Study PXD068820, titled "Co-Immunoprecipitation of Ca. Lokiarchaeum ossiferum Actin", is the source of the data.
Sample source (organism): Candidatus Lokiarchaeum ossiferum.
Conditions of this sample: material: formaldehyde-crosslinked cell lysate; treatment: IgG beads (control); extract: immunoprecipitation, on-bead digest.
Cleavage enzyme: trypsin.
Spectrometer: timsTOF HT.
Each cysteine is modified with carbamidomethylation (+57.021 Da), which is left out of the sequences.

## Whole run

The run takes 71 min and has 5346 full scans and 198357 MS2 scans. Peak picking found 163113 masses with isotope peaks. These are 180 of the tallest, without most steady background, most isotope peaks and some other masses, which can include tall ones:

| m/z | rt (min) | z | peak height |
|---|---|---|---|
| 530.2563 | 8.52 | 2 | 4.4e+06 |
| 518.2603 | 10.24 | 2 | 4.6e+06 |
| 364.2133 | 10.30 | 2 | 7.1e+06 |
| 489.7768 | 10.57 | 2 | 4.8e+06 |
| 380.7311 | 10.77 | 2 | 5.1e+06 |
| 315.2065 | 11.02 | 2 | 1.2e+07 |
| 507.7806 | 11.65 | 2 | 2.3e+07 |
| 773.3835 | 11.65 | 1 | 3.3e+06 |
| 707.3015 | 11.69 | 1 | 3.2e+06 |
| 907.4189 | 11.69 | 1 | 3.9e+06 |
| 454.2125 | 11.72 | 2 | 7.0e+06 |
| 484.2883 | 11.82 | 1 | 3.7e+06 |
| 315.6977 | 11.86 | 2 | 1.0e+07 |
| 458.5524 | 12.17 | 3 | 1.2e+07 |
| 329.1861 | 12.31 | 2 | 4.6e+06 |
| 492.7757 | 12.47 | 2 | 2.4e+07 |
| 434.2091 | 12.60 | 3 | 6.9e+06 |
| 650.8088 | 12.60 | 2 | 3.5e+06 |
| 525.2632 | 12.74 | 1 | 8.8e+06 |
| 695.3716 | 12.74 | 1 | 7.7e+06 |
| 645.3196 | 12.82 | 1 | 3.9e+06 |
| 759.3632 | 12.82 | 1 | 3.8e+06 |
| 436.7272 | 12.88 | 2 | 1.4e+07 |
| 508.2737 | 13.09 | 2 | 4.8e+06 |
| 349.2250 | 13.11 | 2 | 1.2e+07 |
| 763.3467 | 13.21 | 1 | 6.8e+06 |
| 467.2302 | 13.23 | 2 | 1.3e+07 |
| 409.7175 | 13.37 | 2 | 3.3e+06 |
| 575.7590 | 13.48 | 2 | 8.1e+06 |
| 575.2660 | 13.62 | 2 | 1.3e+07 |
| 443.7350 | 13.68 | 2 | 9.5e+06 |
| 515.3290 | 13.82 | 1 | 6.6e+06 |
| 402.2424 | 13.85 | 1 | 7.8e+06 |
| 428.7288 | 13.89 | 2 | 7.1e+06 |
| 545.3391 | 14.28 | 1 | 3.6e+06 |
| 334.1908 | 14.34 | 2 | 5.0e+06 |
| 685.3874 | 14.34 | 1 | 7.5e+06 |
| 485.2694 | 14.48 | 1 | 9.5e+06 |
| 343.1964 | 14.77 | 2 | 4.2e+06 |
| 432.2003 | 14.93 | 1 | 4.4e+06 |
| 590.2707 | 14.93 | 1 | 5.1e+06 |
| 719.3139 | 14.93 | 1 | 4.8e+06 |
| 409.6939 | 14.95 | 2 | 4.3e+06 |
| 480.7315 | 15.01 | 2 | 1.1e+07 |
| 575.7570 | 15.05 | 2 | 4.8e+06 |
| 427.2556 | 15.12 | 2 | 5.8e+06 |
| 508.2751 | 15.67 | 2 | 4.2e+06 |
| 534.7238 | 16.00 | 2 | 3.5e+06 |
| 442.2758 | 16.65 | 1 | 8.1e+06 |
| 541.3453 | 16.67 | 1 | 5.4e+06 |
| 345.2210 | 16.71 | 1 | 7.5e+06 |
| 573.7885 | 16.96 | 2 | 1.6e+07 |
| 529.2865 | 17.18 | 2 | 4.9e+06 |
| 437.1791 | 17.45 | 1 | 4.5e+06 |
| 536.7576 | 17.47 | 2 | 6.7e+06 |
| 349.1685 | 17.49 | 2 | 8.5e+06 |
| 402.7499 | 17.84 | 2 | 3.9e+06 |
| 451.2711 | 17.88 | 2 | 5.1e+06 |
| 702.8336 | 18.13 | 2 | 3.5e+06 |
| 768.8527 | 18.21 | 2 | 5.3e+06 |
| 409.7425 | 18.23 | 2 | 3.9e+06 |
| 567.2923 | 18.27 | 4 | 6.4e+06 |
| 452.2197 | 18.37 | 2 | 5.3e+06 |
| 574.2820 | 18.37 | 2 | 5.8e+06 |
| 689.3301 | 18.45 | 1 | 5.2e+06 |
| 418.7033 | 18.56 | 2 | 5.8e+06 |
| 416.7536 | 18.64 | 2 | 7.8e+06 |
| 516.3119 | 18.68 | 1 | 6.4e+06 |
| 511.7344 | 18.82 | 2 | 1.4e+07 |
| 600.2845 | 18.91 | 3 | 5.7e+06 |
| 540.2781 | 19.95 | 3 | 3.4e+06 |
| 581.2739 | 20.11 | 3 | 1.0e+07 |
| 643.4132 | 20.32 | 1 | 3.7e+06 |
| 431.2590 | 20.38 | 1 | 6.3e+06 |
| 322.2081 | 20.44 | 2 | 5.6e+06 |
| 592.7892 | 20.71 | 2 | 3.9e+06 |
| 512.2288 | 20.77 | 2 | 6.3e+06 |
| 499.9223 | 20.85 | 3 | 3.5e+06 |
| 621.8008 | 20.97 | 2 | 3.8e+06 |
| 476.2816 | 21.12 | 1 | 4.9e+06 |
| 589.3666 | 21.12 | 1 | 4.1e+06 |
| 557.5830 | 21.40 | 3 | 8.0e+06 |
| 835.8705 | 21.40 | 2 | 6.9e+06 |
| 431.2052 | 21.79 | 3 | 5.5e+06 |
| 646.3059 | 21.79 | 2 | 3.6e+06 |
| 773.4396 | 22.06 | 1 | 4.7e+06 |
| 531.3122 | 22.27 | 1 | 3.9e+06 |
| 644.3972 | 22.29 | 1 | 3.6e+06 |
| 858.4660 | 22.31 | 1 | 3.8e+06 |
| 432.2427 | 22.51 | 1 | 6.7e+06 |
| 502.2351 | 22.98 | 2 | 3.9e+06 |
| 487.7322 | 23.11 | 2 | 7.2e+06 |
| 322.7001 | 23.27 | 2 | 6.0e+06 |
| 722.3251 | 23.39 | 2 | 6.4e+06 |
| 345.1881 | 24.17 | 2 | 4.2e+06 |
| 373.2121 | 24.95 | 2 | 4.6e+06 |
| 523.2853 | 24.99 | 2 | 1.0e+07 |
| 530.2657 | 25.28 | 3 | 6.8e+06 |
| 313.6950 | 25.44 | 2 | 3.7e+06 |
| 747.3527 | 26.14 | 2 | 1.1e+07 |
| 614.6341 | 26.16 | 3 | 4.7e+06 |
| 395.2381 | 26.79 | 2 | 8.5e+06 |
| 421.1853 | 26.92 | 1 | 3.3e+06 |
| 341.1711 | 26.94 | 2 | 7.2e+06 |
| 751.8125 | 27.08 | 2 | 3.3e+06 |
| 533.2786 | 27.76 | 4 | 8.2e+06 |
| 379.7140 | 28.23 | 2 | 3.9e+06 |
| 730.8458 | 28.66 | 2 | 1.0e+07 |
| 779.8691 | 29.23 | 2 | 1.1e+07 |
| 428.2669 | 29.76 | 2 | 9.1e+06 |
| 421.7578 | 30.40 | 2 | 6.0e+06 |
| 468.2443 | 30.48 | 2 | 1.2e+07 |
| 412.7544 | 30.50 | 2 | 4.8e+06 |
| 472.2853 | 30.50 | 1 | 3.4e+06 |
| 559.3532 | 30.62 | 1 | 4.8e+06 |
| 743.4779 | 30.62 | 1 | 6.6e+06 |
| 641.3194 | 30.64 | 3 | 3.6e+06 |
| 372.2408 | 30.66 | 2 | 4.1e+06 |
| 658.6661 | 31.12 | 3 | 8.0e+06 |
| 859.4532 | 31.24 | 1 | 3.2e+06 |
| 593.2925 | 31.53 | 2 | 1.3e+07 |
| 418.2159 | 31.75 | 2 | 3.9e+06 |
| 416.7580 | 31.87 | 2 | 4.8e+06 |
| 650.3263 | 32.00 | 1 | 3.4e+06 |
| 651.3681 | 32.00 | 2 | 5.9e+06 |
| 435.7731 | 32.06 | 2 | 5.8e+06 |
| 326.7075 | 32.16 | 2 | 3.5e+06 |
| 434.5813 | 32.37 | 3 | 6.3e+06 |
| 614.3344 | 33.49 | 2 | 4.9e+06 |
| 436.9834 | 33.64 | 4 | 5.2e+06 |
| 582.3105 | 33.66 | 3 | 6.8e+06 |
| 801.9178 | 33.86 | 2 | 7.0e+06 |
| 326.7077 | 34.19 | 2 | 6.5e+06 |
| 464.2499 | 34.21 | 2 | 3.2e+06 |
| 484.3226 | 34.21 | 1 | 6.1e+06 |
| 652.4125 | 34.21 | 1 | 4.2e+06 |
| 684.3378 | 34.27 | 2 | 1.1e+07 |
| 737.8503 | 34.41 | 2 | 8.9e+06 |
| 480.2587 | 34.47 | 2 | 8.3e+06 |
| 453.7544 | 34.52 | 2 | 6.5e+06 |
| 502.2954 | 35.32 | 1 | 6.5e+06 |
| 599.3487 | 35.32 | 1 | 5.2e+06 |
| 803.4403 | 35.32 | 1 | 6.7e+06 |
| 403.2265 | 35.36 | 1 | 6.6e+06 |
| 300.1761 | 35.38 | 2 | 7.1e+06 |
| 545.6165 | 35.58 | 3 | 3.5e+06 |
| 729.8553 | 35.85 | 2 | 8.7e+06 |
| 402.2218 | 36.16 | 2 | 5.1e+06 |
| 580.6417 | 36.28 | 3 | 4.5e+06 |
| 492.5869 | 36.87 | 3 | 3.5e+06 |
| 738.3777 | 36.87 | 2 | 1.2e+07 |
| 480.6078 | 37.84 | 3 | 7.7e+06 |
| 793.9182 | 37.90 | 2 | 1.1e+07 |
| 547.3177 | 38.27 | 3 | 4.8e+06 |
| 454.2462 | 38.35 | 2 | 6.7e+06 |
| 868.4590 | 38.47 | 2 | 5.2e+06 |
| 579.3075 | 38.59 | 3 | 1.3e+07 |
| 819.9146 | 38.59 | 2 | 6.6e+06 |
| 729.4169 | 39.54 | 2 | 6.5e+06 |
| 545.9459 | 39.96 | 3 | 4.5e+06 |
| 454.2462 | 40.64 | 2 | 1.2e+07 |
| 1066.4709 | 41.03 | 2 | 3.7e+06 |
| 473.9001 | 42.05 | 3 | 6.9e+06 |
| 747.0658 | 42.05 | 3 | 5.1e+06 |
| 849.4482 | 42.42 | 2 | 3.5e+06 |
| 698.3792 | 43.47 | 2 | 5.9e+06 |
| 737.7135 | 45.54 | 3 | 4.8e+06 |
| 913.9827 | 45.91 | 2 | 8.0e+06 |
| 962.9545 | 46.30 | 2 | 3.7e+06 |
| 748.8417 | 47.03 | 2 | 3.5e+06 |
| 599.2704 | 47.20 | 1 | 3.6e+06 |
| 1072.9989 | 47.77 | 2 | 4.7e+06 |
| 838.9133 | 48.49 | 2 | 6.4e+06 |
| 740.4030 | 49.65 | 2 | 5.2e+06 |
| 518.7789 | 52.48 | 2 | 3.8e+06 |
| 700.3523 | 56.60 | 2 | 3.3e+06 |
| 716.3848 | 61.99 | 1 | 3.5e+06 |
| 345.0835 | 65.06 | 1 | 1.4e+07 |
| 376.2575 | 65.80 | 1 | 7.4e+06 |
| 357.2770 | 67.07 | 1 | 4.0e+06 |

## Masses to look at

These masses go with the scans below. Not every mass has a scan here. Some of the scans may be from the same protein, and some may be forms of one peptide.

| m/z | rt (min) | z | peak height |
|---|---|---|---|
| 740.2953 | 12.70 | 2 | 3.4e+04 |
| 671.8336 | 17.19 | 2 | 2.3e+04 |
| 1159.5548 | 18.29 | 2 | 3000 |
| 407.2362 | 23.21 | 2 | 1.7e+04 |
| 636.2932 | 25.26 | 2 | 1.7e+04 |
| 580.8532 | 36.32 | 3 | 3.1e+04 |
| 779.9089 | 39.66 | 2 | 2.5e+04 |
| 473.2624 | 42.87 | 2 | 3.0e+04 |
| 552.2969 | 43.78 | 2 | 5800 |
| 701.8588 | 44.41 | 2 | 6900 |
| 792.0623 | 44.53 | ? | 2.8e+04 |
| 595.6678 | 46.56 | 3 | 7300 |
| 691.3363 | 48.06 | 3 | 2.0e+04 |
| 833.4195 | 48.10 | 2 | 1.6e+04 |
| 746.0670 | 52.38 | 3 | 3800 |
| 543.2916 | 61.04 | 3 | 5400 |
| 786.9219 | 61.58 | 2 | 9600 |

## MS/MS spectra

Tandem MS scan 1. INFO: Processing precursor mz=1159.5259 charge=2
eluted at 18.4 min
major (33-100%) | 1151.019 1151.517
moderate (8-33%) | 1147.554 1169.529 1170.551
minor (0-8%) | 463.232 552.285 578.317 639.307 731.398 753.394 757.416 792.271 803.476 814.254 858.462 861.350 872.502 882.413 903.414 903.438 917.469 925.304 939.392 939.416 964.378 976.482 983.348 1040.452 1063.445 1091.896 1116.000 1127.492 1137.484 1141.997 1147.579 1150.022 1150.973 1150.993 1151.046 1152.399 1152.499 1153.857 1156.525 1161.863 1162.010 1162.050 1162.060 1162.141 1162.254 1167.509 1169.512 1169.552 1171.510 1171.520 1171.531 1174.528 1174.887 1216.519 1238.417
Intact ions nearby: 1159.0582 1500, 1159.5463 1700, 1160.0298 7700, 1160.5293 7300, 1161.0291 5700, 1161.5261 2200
What each peak is: none made
Peptide call: unknown

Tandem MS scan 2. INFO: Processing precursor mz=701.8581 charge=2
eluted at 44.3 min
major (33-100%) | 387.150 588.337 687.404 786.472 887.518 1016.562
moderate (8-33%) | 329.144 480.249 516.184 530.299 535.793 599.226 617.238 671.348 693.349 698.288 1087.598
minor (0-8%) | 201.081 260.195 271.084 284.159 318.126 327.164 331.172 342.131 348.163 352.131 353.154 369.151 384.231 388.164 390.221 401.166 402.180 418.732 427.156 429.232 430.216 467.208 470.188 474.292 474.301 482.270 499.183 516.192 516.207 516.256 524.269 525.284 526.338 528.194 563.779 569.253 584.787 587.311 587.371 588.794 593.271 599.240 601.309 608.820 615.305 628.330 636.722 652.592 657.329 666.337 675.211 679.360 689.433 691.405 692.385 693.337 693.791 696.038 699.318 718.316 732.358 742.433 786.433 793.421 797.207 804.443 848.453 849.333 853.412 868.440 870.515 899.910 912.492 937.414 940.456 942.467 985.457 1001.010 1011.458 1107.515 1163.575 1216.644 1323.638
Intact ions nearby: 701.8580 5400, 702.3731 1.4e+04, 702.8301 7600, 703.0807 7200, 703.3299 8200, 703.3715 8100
What each peak is: 260.195 is y2 +IK, 474.292 is y4 +DV, 588.337 is y5 +N, 687.404 is y6 +V, 786.472 is y7 +V, 887.518 is y8 +T, 1016.562 is y9 +E, 1087.598 is y10 +A, 1216.644 is y11 +E, 608.820 is y11²⁺, 666.337 is y12²⁺ +D, 387.150 is b4, 516.192 is b5 +E, 617.238 is b6 +T, 535.793 is y10-NH3²⁺, 657.329 is y12-H2O²⁺, 599.226 is b6-H2O, 693.349 is parent-NH3²⁺, 329.144 is internal VND, 429.232 is internal ETVV
Peptide call: ADEAETVVNDVIK
Confidence: 0.99
Close rivals: none close

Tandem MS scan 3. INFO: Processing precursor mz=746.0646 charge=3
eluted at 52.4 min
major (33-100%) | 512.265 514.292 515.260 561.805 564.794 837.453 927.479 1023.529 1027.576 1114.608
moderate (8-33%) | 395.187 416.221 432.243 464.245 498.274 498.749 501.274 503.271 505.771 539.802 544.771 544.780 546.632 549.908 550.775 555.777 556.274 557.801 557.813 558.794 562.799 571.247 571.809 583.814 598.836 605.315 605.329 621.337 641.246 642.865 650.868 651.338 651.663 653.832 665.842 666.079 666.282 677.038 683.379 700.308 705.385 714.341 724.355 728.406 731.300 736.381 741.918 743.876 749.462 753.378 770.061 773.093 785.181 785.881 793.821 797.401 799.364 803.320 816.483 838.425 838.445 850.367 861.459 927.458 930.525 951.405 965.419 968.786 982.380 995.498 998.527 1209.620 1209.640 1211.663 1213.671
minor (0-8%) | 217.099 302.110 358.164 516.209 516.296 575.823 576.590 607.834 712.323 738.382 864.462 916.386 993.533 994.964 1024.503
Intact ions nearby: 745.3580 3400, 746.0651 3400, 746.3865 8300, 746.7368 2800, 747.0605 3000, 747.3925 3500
What each peak is: 432.243 is y4, 816.483 is y8, 930.525 is y9 +N, 1027.576 is y10 +P, 514.292 is y10²⁺, 1114.608 is y11 +S, 557.813 is y11²⁺, 1213.671 is y12 +V, 837.453 is b8, 1023.529 is b9 +W, 512.265 is b9²⁺, 561.805 is b10²⁺ +V, 1209.620 is b11 +S, 605.315 is b11²⁺, 653.832 is b12²⁺ +P, 728.406 is y7-NH3, 505.771 is y10-NH3²⁺, 598.836 is y12-NH3²⁺
Peptide call: KPQIDPSAWVSPNATLVGDIK
Confidence: 0.90
Close rivals: none close

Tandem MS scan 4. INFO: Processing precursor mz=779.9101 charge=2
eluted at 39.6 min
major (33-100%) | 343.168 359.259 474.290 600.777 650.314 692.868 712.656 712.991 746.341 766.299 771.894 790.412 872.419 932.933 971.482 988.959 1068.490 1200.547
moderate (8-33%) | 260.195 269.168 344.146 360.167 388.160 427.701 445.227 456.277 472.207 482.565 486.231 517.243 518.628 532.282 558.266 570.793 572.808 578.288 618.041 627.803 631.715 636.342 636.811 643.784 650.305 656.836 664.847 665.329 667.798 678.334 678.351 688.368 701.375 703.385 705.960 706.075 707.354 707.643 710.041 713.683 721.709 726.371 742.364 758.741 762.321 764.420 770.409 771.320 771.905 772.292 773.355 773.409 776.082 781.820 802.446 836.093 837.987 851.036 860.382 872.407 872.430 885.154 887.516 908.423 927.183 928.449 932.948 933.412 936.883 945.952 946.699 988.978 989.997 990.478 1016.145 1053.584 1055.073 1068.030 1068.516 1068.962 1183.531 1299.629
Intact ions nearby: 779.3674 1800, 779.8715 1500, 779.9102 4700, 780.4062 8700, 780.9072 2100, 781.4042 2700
Compared with scan 2, this peptide measures about 156.10 Da heavier. Shared peaks include scan 2's y2, y4 and y8. Shifted by that mass: scan 2's b6 to 773.355 (b7 here).
What each peak is: 260.195 is y2 +IK, 359.259 is y3 +V, 474.290 is y4 +D, 887.516 is y8, 343.168 is b3 +RAD, 472.207 is b4 +E, 773.355 is b7 +AET, 872.407 is b8 +V, 971.482 is b9 +V, 1200.547 is b11 +ND, 600.777 is b11²⁺, 1299.629 is b12 +V, 650.314 is b12²⁺, 456.277 is y4-H2O, 427.701 is b8-H2O²⁺, 1068.490 is b10-NH3, 1183.531 is b11-NH3
Peptide call: RADEAETVVNDVIK
Confidence: 0.99
Close rivals: none close

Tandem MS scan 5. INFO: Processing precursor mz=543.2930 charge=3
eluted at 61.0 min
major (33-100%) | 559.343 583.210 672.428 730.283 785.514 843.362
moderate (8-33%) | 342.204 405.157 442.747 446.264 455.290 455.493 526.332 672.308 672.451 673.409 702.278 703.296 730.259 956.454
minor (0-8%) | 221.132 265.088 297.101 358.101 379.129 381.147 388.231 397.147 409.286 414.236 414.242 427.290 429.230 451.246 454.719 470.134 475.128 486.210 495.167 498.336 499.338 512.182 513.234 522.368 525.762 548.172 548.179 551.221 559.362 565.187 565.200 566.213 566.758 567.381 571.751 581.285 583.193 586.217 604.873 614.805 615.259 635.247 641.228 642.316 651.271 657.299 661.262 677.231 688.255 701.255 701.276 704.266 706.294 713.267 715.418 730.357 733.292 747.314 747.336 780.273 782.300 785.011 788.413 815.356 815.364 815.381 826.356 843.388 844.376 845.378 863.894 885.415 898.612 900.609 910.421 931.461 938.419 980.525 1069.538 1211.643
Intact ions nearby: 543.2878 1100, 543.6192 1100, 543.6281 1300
What each peak is: 446.264 is y4, 559.343 is y5 +L, 672.428 is y6 +L, 785.514 is y7 +L, 898.612 is y8 +I, 381.147 is b4, 583.210 is b6 +SD, 730.283 is b7 +F, 843.362 is b8 +I, 956.454 is b9 +L, 1069.538 is b10 +L, 429.230 is y4-NH3, 565.200 is b6-H2O, 938.419 is b9-H2O, 815.364 is a8, 342.204 is internal LLD, 397.147 is internal HGDS, 455.290 is internal LLLD
Peptide call: AHGDSDFILLLDIAK
Confidence: 0.99
Close rivals: none close

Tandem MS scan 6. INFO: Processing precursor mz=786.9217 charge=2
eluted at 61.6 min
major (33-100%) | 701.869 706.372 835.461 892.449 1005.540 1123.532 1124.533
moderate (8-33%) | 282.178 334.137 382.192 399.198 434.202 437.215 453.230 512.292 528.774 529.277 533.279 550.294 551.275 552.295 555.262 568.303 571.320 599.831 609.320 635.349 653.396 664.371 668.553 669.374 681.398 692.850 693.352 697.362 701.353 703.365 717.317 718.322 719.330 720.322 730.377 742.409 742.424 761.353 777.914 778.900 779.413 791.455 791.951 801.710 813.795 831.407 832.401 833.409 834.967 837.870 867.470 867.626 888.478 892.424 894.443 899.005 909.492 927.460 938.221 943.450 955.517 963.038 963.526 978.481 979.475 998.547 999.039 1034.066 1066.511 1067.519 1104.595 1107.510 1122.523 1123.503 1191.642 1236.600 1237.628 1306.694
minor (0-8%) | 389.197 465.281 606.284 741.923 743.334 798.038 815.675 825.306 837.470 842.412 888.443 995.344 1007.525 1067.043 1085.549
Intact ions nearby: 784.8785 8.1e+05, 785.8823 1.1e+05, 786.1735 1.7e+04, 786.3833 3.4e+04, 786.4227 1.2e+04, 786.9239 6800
What each peak is: 453.230 is y3 +FMR, 552.295 is y4 +V, 609.320 is y5 +G, 706.372 is y6 +P, 892.449 is y7 +W, 1005.540 is y8 +I, 1104.595 is y9 +V, 1191.642 is y10 +S, 701.869 is y12²⁺ +PN, 730.377 is y13²⁺ +G, 568.303 is b6, 681.398 is b7 +I, 867.470 is b8 +W, 692.850 is y12-H2O²⁺, 693.352 is y12-NH3²⁺, 550.294 is b6-H2O, 551.275 is b6-NH3, 664.371 is b7-NH3, 653.396 is a7, 777.914 is parent-H2O²⁺
Peptide call: IGPNSVIWPGVFMR
Confidence: 0.99
Close rivals: none close

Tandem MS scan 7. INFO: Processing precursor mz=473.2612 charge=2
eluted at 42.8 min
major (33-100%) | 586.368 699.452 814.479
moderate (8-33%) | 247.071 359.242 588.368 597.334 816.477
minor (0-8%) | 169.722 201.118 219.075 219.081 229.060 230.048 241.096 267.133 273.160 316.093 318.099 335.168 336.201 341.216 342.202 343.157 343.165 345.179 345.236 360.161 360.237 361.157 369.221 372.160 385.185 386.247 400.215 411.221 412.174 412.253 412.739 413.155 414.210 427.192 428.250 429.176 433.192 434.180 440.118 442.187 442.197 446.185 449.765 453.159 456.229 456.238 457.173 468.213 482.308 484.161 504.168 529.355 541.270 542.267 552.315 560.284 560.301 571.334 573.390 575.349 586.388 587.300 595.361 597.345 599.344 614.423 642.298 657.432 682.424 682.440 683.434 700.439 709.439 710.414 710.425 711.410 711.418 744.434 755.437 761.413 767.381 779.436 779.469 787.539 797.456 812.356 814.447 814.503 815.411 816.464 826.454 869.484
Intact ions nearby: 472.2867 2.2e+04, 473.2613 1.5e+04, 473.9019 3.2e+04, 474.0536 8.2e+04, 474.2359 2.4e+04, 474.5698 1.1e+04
What each peak is: 359.242 is y3 +IAR, 586.368 is y5 +NI, 699.452 is y6 +L, 814.479 is y7 +D, 247.071 is b2 +MD, 360.161 is b3 +L, 682.424 is y6-NH3, 797.456 is y7-NH3, 229.060 is b2-H2O, 457.173 is b4-NH3, 219.081 is a2, 341.216 is internal LNI, 412.253 is internal NIIA
Peptide call: MDLNIIAR
Confidence: 0.90
Close rivals: none close

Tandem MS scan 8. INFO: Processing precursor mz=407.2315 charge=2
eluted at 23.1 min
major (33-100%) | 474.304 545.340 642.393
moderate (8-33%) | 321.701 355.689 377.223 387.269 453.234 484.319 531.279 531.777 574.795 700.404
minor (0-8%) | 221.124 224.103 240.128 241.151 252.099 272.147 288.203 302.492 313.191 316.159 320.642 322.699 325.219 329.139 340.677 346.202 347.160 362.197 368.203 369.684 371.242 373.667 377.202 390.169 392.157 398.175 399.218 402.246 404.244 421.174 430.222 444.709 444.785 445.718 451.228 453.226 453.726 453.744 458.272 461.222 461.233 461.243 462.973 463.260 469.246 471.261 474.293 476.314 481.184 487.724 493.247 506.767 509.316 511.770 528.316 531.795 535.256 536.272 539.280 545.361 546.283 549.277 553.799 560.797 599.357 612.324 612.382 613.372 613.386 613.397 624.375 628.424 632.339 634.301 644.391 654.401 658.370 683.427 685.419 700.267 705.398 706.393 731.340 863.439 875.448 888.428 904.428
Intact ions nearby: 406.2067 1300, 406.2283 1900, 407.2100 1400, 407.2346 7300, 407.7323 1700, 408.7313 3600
What each peak is: 288.203 is y2 +IR, 387.269 is y3 +V, 474.304 is y4 +S, 545.340 is y5 +A, 642.393 is y6 +P, 321.701 is y6²⁺, 528.316 is y5-NH3, 252.099 is b3-NH3
Peptide call: GNPASVIR
Confidence: 0.85
Close rivals: none close

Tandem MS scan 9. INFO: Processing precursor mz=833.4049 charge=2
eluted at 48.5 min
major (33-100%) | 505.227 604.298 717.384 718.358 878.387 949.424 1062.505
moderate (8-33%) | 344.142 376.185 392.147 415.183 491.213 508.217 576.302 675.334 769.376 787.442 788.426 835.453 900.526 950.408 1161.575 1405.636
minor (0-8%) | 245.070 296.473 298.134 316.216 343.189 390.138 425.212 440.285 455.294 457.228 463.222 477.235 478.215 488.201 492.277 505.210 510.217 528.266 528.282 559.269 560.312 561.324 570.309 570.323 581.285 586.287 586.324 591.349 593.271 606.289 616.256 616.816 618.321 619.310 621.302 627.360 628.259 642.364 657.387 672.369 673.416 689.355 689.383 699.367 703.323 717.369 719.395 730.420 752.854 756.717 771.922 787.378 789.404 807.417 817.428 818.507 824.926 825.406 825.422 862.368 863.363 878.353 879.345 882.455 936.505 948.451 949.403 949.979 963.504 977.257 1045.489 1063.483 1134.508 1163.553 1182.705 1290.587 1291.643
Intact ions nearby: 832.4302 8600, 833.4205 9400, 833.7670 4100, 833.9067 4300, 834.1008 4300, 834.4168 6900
What each peak is: 508.217 is y4, 621.302 is y5 +L, 718.358 is y6 +P, 878.387 is y7 +C, 949.424 is y8 +A, 1062.505 is y9 +L, 1161.575 is y10 +V, 581.285 is y10²⁺, 1405.636 is y12 +DE, 703.323 is y12²⁺, 376.185 is b3 +IFD, 505.227 is b4 +E, 604.298 is b5 +V, 717.384 is b6 +L, 788.426 is b7 +A, 948.451 is b8 +C, 1045.489 is b9 +P, 586.287 is b5-H2O, 699.367 is b6-H2O, 477.235 is a4, 576.302 is a5, 689.383 is a6, 344.142 is internal DEV, 392.147 is internal FDE, 457.228 is internal DEVL, 491.213 is internal FDEV
Peptide call: IFDEVLACPLCNSK
Confidence: 0.99
Close rivals: none close

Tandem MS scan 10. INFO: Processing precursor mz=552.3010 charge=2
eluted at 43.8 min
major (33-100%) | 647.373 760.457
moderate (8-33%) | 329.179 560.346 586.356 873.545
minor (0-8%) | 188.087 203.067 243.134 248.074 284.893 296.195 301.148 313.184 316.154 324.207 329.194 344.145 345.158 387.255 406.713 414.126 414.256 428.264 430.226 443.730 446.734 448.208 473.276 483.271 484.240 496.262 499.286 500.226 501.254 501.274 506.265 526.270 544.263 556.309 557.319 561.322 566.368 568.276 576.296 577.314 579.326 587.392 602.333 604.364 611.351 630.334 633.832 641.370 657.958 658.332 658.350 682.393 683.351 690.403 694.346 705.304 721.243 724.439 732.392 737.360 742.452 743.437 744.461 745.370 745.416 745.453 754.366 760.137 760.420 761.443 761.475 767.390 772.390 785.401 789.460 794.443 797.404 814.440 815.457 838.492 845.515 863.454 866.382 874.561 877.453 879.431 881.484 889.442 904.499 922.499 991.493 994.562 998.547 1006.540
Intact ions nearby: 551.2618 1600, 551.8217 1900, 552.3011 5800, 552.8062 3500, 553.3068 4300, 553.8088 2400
What each peak is: 560.346 is y5, 647.373 is y6 +S, 760.457 is y7 +L, 873.545 is y8 +I, 344.145 is b3 +DDI, 544.263 is b5 +LS, 329.179 is y3-NH3, 742.452 is y7-H2O, 743.437 is y7-NH3, 428.264 is y8-H2O²⁺, 203.067 is a2, 316.154 is a3
Peptide call: DDILSTLQAK
Confidence: 0.90
Close rivals: none close

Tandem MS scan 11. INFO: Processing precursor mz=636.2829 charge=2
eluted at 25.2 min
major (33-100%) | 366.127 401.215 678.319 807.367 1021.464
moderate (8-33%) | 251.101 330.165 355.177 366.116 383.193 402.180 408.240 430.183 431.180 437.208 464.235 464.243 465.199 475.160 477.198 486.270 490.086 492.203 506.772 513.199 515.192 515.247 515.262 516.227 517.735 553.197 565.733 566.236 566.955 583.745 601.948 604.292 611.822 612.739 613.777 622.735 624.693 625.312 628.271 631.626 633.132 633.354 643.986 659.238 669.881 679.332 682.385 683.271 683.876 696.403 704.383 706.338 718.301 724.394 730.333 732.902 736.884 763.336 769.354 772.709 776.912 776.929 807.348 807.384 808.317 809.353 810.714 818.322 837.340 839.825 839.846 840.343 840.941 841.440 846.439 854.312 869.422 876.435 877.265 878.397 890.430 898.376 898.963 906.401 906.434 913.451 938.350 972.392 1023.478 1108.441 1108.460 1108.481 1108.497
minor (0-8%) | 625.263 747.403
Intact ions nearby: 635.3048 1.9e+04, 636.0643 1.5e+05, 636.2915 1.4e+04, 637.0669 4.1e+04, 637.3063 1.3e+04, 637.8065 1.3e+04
What each peak is: 401.215 is y3 +PER, 515.262 is y4 +N, 678.319 is y5 +Y, 807.367 is y6 +E, 906.434 is y7 +V, 1021.464 is y8 +D, 1108.497 is y9 +S, 251.101 is b2 +YS, 366.127 is b3 +D, 465.199 is b4 +V, 854.312 is b7-NH3, 431.180 is internal SDVE
Peptide call: YSDVEYNPER
Confidence: 0.99
Close rivals: none close

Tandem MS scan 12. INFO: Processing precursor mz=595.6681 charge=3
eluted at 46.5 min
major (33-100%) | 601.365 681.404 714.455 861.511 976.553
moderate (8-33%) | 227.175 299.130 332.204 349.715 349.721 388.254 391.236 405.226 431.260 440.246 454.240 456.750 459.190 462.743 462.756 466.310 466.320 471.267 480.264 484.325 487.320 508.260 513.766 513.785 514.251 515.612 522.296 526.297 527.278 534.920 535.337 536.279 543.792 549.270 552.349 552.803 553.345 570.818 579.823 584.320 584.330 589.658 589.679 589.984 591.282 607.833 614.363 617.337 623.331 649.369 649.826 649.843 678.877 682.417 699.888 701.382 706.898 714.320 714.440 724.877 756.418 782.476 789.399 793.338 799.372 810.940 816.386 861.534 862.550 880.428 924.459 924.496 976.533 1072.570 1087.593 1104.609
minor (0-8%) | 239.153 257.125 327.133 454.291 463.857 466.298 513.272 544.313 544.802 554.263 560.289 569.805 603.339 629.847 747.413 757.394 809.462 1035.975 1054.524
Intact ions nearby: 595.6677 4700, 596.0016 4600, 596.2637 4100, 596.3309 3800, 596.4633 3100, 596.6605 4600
What each peak is: 388.254 is y3 +IQK, 487.320 is y4 +V, 601.365 is y5 +N, 714.455 is y6 +L, 861.511 is y7 +F, 431.260 is y7²⁺, 976.553 is y8 +D, 1104.609 is y9 +Q, 552.803 is y9²⁺, 466.310 is b4, 553.345 is b5 +S, 681.404 is b6 +Q, 809.462 is b7 +Q, 924.496 is b8 +D, 462.743 is b8²⁺, 536.279 is b9²⁺ +F, 649.843 is b11²⁺ +LN, 584.330 is y5-NH3, 480.264 is y8-NH3²⁺, 1087.593 is y9-NH3, 543.792 is y9-H2O²⁺, 607.833 is y10-H2O²⁺, 756.418 is y13-H2O²⁺, 239.153 is b2-NH3, 535.337 is b5-H2O, 332.204 is b6-H2O²⁺, 454.240 is b8-NH3²⁺, 1054.524 is b9-NH3, 527.278 is b9-H2O²⁺, 584.320 is b10-NH3²⁺, 747.413 is b13-NH3²⁺, 810.940 is b14-H2O²⁺, 589.679 is parent-H2O³⁺, 257.125 is internal QQ
Peptide call: VRPISQQDFLNVIQK
Confidence: 0.99
Close rivals: none close

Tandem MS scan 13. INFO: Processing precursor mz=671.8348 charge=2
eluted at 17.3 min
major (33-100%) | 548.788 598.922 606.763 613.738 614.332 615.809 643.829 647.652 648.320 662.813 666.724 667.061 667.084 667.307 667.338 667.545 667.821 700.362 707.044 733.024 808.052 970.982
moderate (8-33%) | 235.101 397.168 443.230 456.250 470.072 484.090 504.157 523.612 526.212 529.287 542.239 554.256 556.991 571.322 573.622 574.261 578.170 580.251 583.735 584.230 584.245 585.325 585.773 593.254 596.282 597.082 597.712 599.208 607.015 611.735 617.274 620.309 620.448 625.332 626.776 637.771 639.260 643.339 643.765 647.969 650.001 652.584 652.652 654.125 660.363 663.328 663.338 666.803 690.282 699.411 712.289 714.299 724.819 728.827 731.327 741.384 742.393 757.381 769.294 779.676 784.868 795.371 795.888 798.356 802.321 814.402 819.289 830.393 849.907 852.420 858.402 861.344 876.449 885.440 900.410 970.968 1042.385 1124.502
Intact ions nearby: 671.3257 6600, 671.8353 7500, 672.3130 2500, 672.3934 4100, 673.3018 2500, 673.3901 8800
What each peak is: none made
Peptide call: unassigned

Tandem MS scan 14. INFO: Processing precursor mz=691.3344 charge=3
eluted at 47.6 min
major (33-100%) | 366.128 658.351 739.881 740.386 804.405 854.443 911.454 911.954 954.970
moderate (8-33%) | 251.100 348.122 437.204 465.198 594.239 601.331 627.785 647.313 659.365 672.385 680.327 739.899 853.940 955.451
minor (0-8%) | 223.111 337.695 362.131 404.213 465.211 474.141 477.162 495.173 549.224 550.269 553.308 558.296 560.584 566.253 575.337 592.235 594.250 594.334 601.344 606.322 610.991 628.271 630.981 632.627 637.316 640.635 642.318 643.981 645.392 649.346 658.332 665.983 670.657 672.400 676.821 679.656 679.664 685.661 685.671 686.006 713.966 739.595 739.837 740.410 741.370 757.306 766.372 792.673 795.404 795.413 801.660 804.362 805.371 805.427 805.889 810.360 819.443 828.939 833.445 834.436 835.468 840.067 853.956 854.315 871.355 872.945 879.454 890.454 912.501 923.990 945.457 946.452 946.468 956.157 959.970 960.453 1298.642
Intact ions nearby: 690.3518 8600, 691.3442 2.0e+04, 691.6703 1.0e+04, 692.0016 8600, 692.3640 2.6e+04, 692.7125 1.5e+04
Against scan 11, the neutral mass is about 800.43 Da heavier. Shared peaks include scan 11's b2, b3 and b4.
What each peak is: 575.337 is y5, 672.385 is y6 +P, 819.443 is y7 +F, 601.331 is y10²⁺ +PER, 658.351 is y11²⁺ +N, 739.881 is y12²⁺ +Y, 804.405 is y13²⁺ +E, 853.940 is y14²⁺ +V, 911.454 is y15²⁺ +D, 954.970 is y16²⁺ +S, 251.100 is b2 +YS, 366.128 is b3 +D, 465.198 is b4 +V, 594.239 is b5 +E, 757.306 is b6 +Y, 871.355 is b7 +N, 649.346 is y11-H2O²⁺, 795.404 is y13-H2O²⁺, 946.452 is y16-NH3²⁺, 348.122 is b3-H2O, 854.315 is b7-NH3, 223.111 is a2, 437.204 is a4, 685.661 is parent-NH3³⁺, 740.386 is y12²⁺ M+1, 854.443 is y14²⁺ M+1, 911.954 is y15²⁺ M+1
Peptide call: YSDVEYNPERFPGLVMR
Confidence: 0.99
Close rivals: none close

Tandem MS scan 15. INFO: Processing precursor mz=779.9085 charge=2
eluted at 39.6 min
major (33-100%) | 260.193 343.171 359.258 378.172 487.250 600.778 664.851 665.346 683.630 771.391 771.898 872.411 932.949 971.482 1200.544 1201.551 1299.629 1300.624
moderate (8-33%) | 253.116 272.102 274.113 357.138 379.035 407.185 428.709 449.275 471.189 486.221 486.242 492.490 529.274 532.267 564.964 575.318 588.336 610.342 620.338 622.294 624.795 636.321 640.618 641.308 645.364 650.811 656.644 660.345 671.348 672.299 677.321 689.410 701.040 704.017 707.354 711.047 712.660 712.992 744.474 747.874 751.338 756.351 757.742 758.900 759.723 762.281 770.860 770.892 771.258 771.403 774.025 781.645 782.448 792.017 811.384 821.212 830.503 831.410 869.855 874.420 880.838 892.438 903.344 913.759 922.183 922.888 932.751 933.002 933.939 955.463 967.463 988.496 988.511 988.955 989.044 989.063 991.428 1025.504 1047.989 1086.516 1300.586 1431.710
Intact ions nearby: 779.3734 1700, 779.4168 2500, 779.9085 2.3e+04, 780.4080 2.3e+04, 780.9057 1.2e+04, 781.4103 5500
Same precursor as scan 4 and at about the same time. Recurring here: that scan's b3, b8, b9, b11, b11²⁺, b12, y2 and y3.
What each peak is: 260.193 is y2 +IK, 359.258 is y3 +V, 588.336 is y5 +ND, 343.171 is b3 +RAD, 672.299 is b6 +EAE, 872.411 is b8 +TV, 971.482 is b9 +V, 486.242 is b9²⁺, 1200.544 is b11 +ND, 600.778 is b11²⁺, 1299.629 is b12 +V, 378.172 is b7-H2O²⁺, 641.308 is b12-H2O²⁺, 770.892 is parent-H2O²⁺, 771.391 is parent-NH3²⁺, 771.898 is parent-NH3²⁺ M+1, 1300.624 is b12 M+1
Peptide call: RADEAETVVNDVIK
Confidence: 0.90
Close rivals: none close

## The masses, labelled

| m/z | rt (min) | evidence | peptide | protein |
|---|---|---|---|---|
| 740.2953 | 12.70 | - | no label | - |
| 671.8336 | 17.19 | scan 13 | no label | - |
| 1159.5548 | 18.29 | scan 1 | no label | - |
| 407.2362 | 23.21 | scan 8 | GNPASVIR | Carnitine operon protein CaiE (A0ABY6HVQ0) |
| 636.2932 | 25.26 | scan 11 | YSDVEYNPER | tbp |
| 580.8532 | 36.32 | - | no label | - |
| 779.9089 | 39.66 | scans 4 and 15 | RADEAETVVNDVIK | tbp |
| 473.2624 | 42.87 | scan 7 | MDLNIIAR | tbp |
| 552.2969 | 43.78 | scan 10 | DDILSTLQAK | CheW-like domain-containing protein (A0ABY6HMF5) |
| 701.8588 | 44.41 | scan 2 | ADEAETVVNDVIK | tbp |
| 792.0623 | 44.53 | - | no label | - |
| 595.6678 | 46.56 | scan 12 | VRPISQQDFLNVIQK | Cell division protein C (A0ABY6HRJ4) |
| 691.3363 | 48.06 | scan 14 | YSDVEYNPERFPGLVMR | tbp |
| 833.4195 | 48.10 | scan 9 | IFDEVLACPLCNSK | RING-type domain-containing protein (A0ABY6HS92) |
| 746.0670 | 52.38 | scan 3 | KPQIDPSAWVSPNATLVGDIK | Carnitine operon protein CaiE (A0ABY6HVQ0) |
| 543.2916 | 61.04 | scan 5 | AHGDSDFILLLDIAK | CheW-like domain-containing protein (A0ABY6HMF5) |
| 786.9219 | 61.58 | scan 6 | IGPNSVIWPGVFMR | Carnitine operon protein CaiE (A0ABY6HVQ0) |

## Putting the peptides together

- Scans 2, 4, 7, 11, 14 and 15: 5 peptides of TATA-box-binding protein (tbp, A0ABY6HRB7). These scans cover residues 26-33, 35-51 and 74-87 of its 203 residues.
- Scans 3, 6 and 8: 3 peptides of Carnitine operon protein CaiE (NEF87_002814, A0ABY6HVQ0). These scans cover residues 10-44 and 136-143 of its 195 residues.
- Scans 5 and 10: 2 peptides of CheW-like domain-containing protein (NEF87_000979, A0ABY6HMF5). These scans cover residues 150-164 and 209-218 of its 550 residues.